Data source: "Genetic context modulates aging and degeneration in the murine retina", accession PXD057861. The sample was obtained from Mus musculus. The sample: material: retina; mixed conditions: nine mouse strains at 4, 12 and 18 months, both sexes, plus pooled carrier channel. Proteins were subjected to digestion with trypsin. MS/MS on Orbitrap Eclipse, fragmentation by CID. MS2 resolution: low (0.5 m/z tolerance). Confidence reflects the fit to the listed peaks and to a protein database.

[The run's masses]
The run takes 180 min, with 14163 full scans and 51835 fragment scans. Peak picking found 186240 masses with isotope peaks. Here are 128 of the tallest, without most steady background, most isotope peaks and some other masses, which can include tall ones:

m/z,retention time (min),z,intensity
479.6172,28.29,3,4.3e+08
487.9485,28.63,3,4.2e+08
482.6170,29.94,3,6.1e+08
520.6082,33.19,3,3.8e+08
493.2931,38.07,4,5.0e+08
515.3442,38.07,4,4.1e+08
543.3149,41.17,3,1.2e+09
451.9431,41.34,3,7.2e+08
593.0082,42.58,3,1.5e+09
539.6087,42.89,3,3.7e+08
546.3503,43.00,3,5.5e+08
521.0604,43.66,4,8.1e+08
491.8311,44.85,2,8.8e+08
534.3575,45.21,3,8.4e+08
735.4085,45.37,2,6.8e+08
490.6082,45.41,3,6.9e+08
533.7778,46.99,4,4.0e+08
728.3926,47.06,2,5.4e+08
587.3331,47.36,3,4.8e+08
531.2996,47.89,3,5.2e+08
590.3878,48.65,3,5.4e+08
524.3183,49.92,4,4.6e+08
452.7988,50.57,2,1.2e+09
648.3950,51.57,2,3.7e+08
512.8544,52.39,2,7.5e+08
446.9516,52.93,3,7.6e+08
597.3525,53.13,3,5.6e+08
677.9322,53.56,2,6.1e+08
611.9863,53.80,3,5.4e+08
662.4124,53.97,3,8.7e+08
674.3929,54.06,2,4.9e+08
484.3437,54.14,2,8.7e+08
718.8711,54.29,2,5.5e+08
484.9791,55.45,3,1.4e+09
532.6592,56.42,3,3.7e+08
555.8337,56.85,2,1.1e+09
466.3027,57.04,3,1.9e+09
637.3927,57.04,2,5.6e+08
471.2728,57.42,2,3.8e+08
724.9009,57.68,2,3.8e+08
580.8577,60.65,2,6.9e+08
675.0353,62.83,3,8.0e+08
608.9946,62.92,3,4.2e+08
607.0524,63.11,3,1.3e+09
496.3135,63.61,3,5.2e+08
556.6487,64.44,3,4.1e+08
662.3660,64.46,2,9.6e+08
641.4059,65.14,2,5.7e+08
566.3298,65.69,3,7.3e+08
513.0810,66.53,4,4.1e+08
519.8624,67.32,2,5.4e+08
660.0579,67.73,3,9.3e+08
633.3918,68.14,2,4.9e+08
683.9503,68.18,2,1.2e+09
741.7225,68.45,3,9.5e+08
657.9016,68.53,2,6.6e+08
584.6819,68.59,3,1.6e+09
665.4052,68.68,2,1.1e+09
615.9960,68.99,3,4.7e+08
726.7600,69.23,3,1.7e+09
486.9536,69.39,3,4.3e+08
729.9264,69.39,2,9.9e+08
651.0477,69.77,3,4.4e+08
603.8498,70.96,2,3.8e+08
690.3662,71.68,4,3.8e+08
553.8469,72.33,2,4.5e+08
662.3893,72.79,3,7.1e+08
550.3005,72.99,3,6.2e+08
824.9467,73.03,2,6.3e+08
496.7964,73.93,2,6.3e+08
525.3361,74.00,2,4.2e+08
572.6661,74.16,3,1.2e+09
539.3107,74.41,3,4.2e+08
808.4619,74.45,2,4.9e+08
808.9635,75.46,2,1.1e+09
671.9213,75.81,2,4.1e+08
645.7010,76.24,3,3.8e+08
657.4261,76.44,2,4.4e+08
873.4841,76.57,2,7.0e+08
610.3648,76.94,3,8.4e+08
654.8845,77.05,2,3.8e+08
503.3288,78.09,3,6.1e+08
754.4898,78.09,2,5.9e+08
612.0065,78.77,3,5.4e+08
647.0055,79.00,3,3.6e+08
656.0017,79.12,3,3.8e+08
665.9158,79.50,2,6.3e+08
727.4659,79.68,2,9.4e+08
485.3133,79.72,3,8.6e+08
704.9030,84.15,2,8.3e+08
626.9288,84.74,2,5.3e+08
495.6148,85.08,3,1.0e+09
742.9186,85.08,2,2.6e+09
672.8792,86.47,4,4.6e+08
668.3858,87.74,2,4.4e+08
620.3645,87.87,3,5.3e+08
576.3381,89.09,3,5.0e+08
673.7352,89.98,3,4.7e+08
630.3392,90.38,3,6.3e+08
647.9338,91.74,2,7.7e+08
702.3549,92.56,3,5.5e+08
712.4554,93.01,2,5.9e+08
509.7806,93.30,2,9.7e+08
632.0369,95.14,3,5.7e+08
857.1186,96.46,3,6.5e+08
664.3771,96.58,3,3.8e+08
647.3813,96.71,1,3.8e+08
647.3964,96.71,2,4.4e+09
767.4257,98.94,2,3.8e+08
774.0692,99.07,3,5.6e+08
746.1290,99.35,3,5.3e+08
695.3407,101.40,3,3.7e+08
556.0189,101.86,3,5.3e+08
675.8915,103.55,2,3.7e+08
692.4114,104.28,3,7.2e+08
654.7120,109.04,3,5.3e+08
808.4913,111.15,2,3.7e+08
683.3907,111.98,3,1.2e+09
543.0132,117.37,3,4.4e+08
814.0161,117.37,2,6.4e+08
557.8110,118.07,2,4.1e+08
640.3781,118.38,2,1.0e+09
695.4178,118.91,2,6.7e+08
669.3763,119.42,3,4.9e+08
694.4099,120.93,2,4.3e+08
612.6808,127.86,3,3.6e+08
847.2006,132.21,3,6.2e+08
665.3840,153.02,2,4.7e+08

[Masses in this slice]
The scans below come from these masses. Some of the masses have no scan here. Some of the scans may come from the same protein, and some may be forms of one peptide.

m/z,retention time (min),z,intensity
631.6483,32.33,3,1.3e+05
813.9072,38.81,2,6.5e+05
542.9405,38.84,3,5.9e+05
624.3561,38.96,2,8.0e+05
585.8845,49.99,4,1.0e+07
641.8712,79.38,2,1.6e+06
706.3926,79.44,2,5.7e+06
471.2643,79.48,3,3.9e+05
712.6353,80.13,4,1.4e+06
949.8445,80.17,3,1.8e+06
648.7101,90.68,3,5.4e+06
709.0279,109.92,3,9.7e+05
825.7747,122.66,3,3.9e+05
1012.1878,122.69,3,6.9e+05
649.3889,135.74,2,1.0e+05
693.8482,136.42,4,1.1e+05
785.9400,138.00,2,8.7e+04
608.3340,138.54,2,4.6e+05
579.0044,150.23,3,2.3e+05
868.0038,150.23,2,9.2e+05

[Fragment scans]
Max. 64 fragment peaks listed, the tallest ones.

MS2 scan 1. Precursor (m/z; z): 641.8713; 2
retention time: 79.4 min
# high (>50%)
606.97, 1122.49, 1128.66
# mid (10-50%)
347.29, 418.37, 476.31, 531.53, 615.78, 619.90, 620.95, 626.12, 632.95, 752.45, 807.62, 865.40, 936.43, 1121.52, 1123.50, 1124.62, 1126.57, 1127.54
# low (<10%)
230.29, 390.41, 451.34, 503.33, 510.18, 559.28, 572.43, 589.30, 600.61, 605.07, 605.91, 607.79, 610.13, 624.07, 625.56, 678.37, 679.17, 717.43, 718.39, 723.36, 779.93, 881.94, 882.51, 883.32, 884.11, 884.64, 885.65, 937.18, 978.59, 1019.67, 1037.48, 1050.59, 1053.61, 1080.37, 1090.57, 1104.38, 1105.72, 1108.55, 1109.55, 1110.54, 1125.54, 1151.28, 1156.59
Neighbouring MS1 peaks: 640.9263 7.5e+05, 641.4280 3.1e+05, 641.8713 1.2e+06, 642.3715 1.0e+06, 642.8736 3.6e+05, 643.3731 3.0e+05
Hits:
1. [+304.2071]-LIFEETAR - 0.99
Ion assignments:
y3 347.29
y4 476.31
y6 752.45
y7 865.40
b1 418.37
b2 531.53
b3 678.37
b4 807.62
b5 936.43
b6 1037.48
b7 1108.55
b6-H2O 1019.67
b7-H2O 1090.57
a1 390.41
a2 503.33
parent-H2O²⁺ 632.95
b3+i 679.17
b7+i 1109.55

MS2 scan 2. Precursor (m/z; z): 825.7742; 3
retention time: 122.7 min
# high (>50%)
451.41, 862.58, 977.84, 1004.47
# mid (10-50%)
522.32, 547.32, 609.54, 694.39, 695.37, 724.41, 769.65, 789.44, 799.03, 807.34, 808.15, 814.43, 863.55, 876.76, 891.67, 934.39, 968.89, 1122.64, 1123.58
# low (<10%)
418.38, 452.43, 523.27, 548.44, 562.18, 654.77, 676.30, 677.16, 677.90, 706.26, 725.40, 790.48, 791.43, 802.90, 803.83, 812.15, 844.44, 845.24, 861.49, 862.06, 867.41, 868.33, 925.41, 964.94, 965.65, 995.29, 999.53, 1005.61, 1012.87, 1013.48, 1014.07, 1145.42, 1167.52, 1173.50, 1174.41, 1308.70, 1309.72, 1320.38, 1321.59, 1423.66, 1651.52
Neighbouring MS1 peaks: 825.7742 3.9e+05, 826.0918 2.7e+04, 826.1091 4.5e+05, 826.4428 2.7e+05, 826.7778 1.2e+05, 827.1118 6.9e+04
Hits:
1. [+304.2071]-LEFPAPYWDNITDSAK[+304.2071] - 0.99
Ion assignments:
y1 451.41
y2 522.32
y3 609.54
y4 724.41
y8 1167.52
y11²⁺ 807.34
y13²⁺ 891.67
y14²⁺ 964.94
b1 418.38
b2 547.32
b3 694.39
b5 862.58
b7 1122.64
b8 1308.70
b8²⁺ 654.77
b9 1423.66
b10²⁺ 769.65
b12²⁺ 876.76
b13²⁺ 934.39
b14²⁺ 977.84
b5-H2O 844.44
b12-H2O²⁺ 867.41
b15-H2O²⁺ 1004.47
b14-H2O²⁺ or b14-NH3²⁺ 968.89
y1+i 452.43
y2+i 523.27
b2+i 548.44
b3+i 695.37
y4+i 725.40
b5+i 863.55
b7+i 1123.58
b8+i 1309.72

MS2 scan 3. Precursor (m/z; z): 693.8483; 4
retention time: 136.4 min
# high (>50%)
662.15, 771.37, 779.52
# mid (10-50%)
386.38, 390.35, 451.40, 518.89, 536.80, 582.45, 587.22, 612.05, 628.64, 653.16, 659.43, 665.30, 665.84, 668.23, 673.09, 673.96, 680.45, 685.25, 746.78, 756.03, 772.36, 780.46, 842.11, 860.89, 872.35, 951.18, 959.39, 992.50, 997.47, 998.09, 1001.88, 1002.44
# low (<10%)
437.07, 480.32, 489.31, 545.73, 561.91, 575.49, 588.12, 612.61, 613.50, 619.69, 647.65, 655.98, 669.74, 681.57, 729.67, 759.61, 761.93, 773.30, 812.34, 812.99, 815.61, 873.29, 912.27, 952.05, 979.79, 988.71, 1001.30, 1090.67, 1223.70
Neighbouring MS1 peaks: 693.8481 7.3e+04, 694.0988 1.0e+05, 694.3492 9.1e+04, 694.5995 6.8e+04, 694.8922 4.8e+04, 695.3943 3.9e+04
Hits:
1. [+304.2071]-FIDVPTLC[+57.0215]EMLNYTPSPSNNR - 0.90
Ion assignments:
y5 587.22
y7 771.37
y7²⁺ 386.38
y8 872.35
y10²⁺ 575.49
y13²⁺ 761.93
y14²⁺ 842.11
y17²⁺ 997.47
b3 680.45
b4 779.52
b7 1090.67
b10²⁺ 756.03
b11²⁺ 812.34
b13²⁺ 951.18
b14²⁺ 1001.88
b14-H2O²⁺ 992.50
y5+i 588.12
b3+i 681.57
y7+i 772.36
b4+i 780.46
y8+i 873.29

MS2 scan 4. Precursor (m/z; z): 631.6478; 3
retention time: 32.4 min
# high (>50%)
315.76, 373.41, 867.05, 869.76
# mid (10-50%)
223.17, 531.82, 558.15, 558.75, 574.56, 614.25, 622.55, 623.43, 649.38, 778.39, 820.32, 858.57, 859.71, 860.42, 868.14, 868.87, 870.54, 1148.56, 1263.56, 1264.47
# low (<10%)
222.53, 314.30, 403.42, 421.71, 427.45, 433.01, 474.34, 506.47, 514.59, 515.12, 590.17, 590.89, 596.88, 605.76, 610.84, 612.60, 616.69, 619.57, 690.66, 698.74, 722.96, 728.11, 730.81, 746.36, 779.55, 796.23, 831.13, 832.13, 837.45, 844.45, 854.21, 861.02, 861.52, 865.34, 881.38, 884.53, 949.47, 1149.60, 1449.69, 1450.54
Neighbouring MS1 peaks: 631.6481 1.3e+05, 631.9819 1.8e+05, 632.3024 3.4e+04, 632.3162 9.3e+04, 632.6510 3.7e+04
Hits:
1. [+304.2071]-QSEESPADDGELRR - 0.99
Ion assignments:
y5²⁺ 315.76
y6²⁺ 373.41
y7 860.42
y10²⁺ 558.75
y13²⁺ 730.81
b3 649.38
b4 778.39
b5 865.34
b8 1148.56
b8²⁺ 574.56
b9 1263.56
b11 1449.69
b13²⁺ 859.71
y7-H2O²⁺ 421.71
a5 837.45
y11-NH3²⁺ or y11-H2O²⁺ 614.25
b4+i 779.55
b8+i 1149.60
b9+i 1264.47
b11+i 1450.54

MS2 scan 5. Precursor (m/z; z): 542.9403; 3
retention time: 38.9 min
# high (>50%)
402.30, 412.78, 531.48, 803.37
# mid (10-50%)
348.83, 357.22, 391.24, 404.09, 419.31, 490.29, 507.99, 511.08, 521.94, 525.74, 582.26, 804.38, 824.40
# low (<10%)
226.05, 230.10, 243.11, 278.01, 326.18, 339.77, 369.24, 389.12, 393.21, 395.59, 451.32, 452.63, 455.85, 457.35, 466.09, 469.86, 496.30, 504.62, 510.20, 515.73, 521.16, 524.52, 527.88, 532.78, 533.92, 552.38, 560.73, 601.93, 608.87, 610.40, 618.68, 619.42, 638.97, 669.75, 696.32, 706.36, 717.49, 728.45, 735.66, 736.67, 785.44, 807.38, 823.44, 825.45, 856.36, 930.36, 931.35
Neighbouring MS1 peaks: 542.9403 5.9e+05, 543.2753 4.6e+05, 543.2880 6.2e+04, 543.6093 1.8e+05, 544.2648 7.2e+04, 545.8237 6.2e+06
Hits:
1. [+304.2071]-NYNQPSEVTDR - 0.99
Ion assignments:
y4 490.29
y6 706.36
y7 803.37
y7²⁺ 402.30
y8 931.35
b1 419.31
b2 582.26
b3 696.32
b3²⁺ 348.83
b4 824.40
b4²⁺ 412.78
y7-H2O²⁺ 393.21
b4-NH3 807.38
y3 or a1 391.24
y7+i 804.38
b4+i 825.45

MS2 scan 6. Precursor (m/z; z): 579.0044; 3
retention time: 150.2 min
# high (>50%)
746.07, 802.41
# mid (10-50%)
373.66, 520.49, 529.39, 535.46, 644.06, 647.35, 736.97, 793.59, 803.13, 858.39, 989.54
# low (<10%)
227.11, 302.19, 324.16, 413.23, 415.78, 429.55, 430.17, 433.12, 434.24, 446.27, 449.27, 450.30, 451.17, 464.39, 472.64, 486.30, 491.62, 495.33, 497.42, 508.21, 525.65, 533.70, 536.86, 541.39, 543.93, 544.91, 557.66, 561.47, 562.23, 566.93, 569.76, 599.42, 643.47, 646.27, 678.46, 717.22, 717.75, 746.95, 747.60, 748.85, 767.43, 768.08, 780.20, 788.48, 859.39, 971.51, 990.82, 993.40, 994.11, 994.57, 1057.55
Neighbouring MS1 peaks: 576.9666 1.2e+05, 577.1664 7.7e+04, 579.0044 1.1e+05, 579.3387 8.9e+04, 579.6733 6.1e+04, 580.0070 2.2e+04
Hits:
1. [+304.2071]-QVDVPTLTGAFGIL - 0.99
Ion assignments:
y3 302.19
y4 449.27
y7 678.46
y10 989.54
b1 433.12
b3 647.35
b4²⁺ 373.66
b7 1057.55
b7²⁺ 529.39
b10²⁺ 644.06
b12²⁺ 746.07
b13²⁺ 802.41
b9-H2O²⁺ 599.42
b12-H2O²⁺ 736.97
b13-H2O²⁺ 793.59
y5 or b7-H2O²⁺ 520.49
y4+i 450.30

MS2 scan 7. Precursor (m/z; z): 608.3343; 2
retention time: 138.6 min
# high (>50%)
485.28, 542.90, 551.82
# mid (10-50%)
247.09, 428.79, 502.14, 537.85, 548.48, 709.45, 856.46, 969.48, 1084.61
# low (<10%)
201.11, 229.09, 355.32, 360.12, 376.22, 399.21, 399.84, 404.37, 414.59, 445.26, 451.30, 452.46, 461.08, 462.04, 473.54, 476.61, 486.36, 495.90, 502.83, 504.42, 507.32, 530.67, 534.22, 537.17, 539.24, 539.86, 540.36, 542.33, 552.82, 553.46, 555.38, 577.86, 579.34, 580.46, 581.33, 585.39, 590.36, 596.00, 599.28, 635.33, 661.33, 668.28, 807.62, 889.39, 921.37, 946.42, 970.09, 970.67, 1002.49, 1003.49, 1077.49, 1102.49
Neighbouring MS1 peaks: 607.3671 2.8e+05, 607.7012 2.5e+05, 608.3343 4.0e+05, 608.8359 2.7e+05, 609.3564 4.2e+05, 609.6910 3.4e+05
Hits:
1. [+304.2071]-FEQFLDI - 0.99
Ion assignments:
y2 247.09
y3 360.12
y4 507.32
y5 635.33
b2 581.33
b3 709.45
b4 856.46
b5 969.48
b6 1084.61

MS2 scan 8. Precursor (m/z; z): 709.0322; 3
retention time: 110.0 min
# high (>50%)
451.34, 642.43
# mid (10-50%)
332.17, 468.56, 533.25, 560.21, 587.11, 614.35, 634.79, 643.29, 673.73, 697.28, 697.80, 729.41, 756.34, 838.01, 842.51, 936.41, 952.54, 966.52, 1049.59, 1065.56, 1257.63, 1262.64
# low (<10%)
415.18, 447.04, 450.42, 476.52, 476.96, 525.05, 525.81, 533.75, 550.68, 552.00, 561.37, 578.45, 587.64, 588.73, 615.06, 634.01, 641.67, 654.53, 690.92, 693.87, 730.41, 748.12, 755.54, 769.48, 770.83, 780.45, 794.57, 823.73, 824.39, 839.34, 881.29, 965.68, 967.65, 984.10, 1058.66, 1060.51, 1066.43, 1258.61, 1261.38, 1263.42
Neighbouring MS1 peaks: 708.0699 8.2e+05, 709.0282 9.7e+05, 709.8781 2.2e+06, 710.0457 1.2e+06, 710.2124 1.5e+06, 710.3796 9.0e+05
Hits: no reliable match

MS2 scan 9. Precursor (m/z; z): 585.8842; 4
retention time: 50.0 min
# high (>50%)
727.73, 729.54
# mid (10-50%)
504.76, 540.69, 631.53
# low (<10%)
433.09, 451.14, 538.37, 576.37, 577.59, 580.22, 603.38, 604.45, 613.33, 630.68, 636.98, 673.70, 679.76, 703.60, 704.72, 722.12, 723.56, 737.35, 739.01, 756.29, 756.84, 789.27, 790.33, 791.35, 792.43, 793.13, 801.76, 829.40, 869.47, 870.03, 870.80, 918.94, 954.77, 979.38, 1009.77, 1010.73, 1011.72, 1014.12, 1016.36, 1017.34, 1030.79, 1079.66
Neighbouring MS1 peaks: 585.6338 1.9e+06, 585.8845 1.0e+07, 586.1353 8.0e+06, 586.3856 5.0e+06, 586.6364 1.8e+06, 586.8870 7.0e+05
Hits:
1. [+304.2071]-QAVPEK[+304.2071]PVK[+304.2071]K[+304.2071] - 0.99
Ion assignments:
y4²⁺ 540.69
y5³⁺ 504.76
y7²⁺ 869.47
y7³⁺ 580.22
y8³⁺ 613.33
y9³⁺ 636.98
b3 603.38
b6²⁺ 631.53
b8²⁺ 729.54
b3+i 604.45

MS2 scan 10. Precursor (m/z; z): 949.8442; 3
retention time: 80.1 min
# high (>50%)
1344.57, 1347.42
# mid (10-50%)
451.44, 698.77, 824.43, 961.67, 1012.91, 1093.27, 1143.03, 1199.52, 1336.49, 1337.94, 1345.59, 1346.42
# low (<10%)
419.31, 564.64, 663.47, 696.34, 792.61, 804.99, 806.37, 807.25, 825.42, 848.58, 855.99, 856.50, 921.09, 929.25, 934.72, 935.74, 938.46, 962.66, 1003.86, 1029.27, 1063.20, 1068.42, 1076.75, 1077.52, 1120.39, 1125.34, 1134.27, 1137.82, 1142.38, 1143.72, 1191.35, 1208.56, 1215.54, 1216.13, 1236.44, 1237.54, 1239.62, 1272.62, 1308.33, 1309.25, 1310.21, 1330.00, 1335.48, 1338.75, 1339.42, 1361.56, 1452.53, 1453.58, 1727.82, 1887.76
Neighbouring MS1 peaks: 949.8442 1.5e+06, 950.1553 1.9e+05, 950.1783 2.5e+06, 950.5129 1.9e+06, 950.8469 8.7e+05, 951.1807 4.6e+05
Compared with scan 5, the neutral mass is about 1220.71 Da heavier. Shared peaks include that scan's b1, b3 and b4. Shifted by that mass, divided by the ion's charge: that scan's y7²⁺ to 1012.91 (y15²⁺ here).
Hits:
1. [+304.2071]-NYNQPSEVTDRYDLGQVIK[+304.2071] - 0.99
Ion assignments:
y1 451.44
y2 564.64
y3 663.47
y5 848.58
y6 961.67
y8 1239.62
y9²⁺ 698.77
y12²⁺ 855.99
y15²⁺ 1012.91
y18²⁺ 1215.54
b1 419.31
b3 696.34
b4 824.43
b7 1137.82
b9 1337.94
b10 1452.53
b15²⁺ 1029.27
b16²⁺ 1093.27
b17²⁺ 1143.03
b18²⁺ 1199.52
b4+i 825.42
y6+i 962.66
b9+i 1338.75
b10+i 1453.58

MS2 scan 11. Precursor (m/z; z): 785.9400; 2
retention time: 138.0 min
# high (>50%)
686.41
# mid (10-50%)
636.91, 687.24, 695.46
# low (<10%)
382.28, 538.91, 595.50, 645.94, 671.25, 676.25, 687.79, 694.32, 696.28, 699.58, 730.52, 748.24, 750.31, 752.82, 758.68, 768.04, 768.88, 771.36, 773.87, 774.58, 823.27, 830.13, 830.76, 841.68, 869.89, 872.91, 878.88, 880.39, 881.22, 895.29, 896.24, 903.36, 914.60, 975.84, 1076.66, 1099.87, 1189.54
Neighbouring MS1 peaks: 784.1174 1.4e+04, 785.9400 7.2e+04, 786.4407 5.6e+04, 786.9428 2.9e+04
Hits:
1. [+304.2071]-EEIFGPVLTVY - 0.85
2. something else - 0.15
Ion assignments:
y7 748.24
b4 823.27
b5 880.39
b7 1076.66
b8 1189.54
b5+i 881.22

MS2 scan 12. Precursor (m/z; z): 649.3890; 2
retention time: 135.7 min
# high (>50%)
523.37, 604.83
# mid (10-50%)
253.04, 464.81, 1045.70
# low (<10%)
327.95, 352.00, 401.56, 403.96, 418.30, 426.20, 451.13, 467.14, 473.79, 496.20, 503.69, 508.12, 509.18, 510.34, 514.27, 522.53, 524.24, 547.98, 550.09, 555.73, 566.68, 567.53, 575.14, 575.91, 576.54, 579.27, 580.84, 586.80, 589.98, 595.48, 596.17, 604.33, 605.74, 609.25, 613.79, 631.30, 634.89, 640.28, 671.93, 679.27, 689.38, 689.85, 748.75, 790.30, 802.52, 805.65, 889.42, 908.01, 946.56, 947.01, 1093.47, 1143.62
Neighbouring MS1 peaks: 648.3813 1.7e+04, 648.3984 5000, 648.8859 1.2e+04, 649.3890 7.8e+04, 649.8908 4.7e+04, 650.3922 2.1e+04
Hits:
1. [+304.2071]-LSALLSGVYA - 0.99
Ion assignments:
y2 253.04
y5 496.20
y6 609.25
b4 689.38
b5 802.52
b6 889.42
b7 946.56
b8 1045.70
parent-H2O²⁺ 640.28

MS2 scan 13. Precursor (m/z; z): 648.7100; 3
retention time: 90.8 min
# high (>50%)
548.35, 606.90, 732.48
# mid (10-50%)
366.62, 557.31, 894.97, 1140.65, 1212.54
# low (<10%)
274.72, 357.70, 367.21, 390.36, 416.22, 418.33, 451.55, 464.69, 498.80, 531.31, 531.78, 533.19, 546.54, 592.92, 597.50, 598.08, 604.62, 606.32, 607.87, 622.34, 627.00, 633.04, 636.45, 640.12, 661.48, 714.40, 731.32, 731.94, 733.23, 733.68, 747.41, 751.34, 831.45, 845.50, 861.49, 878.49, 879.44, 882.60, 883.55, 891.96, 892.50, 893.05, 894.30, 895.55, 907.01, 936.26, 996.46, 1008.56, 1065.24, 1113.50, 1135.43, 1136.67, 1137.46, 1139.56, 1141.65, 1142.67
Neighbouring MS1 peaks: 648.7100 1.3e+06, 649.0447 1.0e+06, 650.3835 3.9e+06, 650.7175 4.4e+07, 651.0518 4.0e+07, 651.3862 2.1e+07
Hits:
1. [+304.2071]-ILNSFSM[+15.9949]VPSPK[+304.2071] - 0.50
2. [+304.2071]-ILNSFSVM[+15.9949]PSPK[+304.2071] - 0.25
3. something else - 0.25
The peaks leave doubt about the order of one residue pair.
Ion assignments for the leading candidate:
y1 451.55
y2 548.35
y5 831.45
y7²⁺ 533.19
b1 418.33
b7 1113.50
b7²⁺ 557.31
b11²⁺ 747.41
y4²⁺ or b4²⁺ 366.62
y8²⁺ or b8²⁺ 606.90
y4 or b4 732.48
y8 or b8 1212.54

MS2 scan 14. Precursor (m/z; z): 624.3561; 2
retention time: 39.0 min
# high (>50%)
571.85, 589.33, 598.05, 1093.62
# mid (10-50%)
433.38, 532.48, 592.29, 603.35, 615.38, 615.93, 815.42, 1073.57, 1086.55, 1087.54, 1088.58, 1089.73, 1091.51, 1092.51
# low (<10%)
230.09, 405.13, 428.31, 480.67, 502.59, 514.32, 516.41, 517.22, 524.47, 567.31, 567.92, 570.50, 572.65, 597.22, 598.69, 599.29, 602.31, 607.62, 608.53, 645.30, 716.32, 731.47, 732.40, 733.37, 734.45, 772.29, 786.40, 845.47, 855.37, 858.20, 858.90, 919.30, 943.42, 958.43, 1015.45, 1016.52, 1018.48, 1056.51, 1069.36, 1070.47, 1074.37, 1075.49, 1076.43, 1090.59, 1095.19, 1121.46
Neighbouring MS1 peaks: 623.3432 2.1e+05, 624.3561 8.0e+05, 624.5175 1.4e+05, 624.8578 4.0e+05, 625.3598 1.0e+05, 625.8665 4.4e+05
Hits:
1. [+304.2071]-QVAQNLDR - 0.99
Ion assignments:
y5 645.30
y6 716.32
y7 815.42
b1 433.38
b2 532.48
b3 603.35
b4 731.47
b5 845.47
b6 958.43
b7 1073.57
b2-H2O 514.32
b7-NH3 1056.51
parent-H2O²⁺ 615.38
b4+i 732.40

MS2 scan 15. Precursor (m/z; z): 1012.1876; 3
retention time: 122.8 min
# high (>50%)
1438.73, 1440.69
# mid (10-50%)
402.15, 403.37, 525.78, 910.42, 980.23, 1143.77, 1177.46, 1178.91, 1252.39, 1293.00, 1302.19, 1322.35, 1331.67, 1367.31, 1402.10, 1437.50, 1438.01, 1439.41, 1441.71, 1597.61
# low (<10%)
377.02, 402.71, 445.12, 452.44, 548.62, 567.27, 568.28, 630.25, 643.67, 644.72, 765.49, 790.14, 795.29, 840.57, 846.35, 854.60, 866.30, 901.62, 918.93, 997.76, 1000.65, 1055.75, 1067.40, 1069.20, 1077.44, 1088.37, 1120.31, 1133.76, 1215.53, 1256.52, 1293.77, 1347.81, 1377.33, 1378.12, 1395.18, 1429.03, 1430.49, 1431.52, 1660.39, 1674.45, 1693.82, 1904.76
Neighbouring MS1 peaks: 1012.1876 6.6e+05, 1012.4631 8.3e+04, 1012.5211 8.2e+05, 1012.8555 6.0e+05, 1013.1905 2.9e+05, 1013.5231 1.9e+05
Hits: unknown

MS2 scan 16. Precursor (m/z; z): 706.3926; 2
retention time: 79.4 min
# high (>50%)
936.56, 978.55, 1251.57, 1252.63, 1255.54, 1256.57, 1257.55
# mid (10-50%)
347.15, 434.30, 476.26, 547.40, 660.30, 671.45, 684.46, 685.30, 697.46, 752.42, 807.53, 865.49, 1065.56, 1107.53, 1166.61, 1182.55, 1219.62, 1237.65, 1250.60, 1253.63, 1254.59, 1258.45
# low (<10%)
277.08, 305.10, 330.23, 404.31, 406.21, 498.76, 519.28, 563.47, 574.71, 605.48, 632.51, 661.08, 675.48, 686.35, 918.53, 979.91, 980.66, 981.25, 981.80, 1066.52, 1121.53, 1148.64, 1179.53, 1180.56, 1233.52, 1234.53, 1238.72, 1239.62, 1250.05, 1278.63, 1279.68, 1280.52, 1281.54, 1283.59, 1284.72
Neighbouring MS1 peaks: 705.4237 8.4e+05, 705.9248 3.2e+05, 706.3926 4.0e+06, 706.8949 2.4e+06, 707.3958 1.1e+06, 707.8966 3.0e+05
Against scan 1, the neutral mass is about 129.04 Da heavier. The peaks in common include that scan's y3, y4, y6 and y7. Moved by the same mass: scan 1's b1 to 547.40 (b2 here), b2 to 660.30 (b3 here), b3 to 807.53 (b4 here), b4 to 936.56 (b5 here), b5 to 1065.56 (b6 here).
Hits:
1. [+304.2071]-ELIFEETAR - 0.99
Ion assignments:
y3 347.15
y4 476.26
y6 752.42
y7 865.49
y8 978.55
b1 434.30
b2 547.40
b3 660.30
b4 807.53
b5 936.56
b6 1065.56
b7 1166.61
b8 1237.65
y3-NH3 330.23
b5-H2O 918.53
b7-H2O 1148.64
b8-H2O 1219.62
a1 406.21
a2 519.28
a3 632.51
parent-H2O²⁺ 697.46
b6+i 1066.52
b8+i 1238.72

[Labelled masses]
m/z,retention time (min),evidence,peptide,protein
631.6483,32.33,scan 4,[+304.2071]-QSEESPADDGELRR,Atrx
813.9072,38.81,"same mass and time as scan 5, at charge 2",[+304.2071]-NYNQPSEVTDR,Camkv
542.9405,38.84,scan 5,[+304.2071]-NYNQPSEVTDR,Camkv
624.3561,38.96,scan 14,[+304.2071]-QVAQNLDR,Aldh4a1
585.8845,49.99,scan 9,[+304.2071]-QAVPEK[+304.2071]PVK[+304.2071]K[+304.2071],Sub1
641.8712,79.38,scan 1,[+304.2071]-LIFEETAR,Mapk1
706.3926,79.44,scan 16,[+304.2071]-ELIFEETAR,Mapk1
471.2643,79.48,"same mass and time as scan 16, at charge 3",[+304.2071]-ELIFEETAR,Mapk1
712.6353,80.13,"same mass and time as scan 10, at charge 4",[+304.2071]-NYNQPSEVTDRYDLGQVIK[+304.2071],Camkv
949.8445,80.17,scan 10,[+304.2071]-NYNQPSEVTDRYDLGQVIK[+304.2071],Camkv
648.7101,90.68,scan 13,[+304.2071]-ILNSFSM[+15.9949]VPSPK[+304.2071] (uncertain),-
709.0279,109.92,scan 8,unknown,-
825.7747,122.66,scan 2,[+304.2071]-LEFPAPYWDNITDSAK[+304.2071],Dclk2
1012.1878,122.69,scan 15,unknown,-
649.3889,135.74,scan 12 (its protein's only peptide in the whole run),[+304.2071]-LSALLSGVYA,Ulk1 (rests on one peptide)
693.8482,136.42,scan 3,[+304.2071]-FIDVPTLC[+57.0215]EMLNYTPSPSNNR,Mpi
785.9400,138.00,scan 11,[+304.2071]-EEIFGPVLTVY,Aldh4a1
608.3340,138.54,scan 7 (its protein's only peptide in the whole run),[+304.2071]-FEQFLDI,Prkcd (rests on one peptide)
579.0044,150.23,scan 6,[+304.2071]-QVDVPTLTGAFGIL,Atp5f1d
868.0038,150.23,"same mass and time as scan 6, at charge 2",[+304.2071]-QVDVPTLTGAFGIL,Atp5f1d

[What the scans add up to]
- Scans 1 and 16: 2 peptides of Mitogen-activated protein kinase 1 (Mapk1, P63085). These scans cover residues 343-351 of its 358 residues.
- Scans 5 and 10: 2 peptides of CaM kinase-like vesicle-associated protein (Camkv, Q3UHL1). These scans cover residues 13-31 of its 512 residues.
- Scans 11 and 14: 2 peptides of Delta-1-pyrroline-5-carboxylate dehydrogenase, mitochondrial (Aldh4a1, Q8CHT0). These scans cover residues 296-303 and 445-455 of its 562 residues.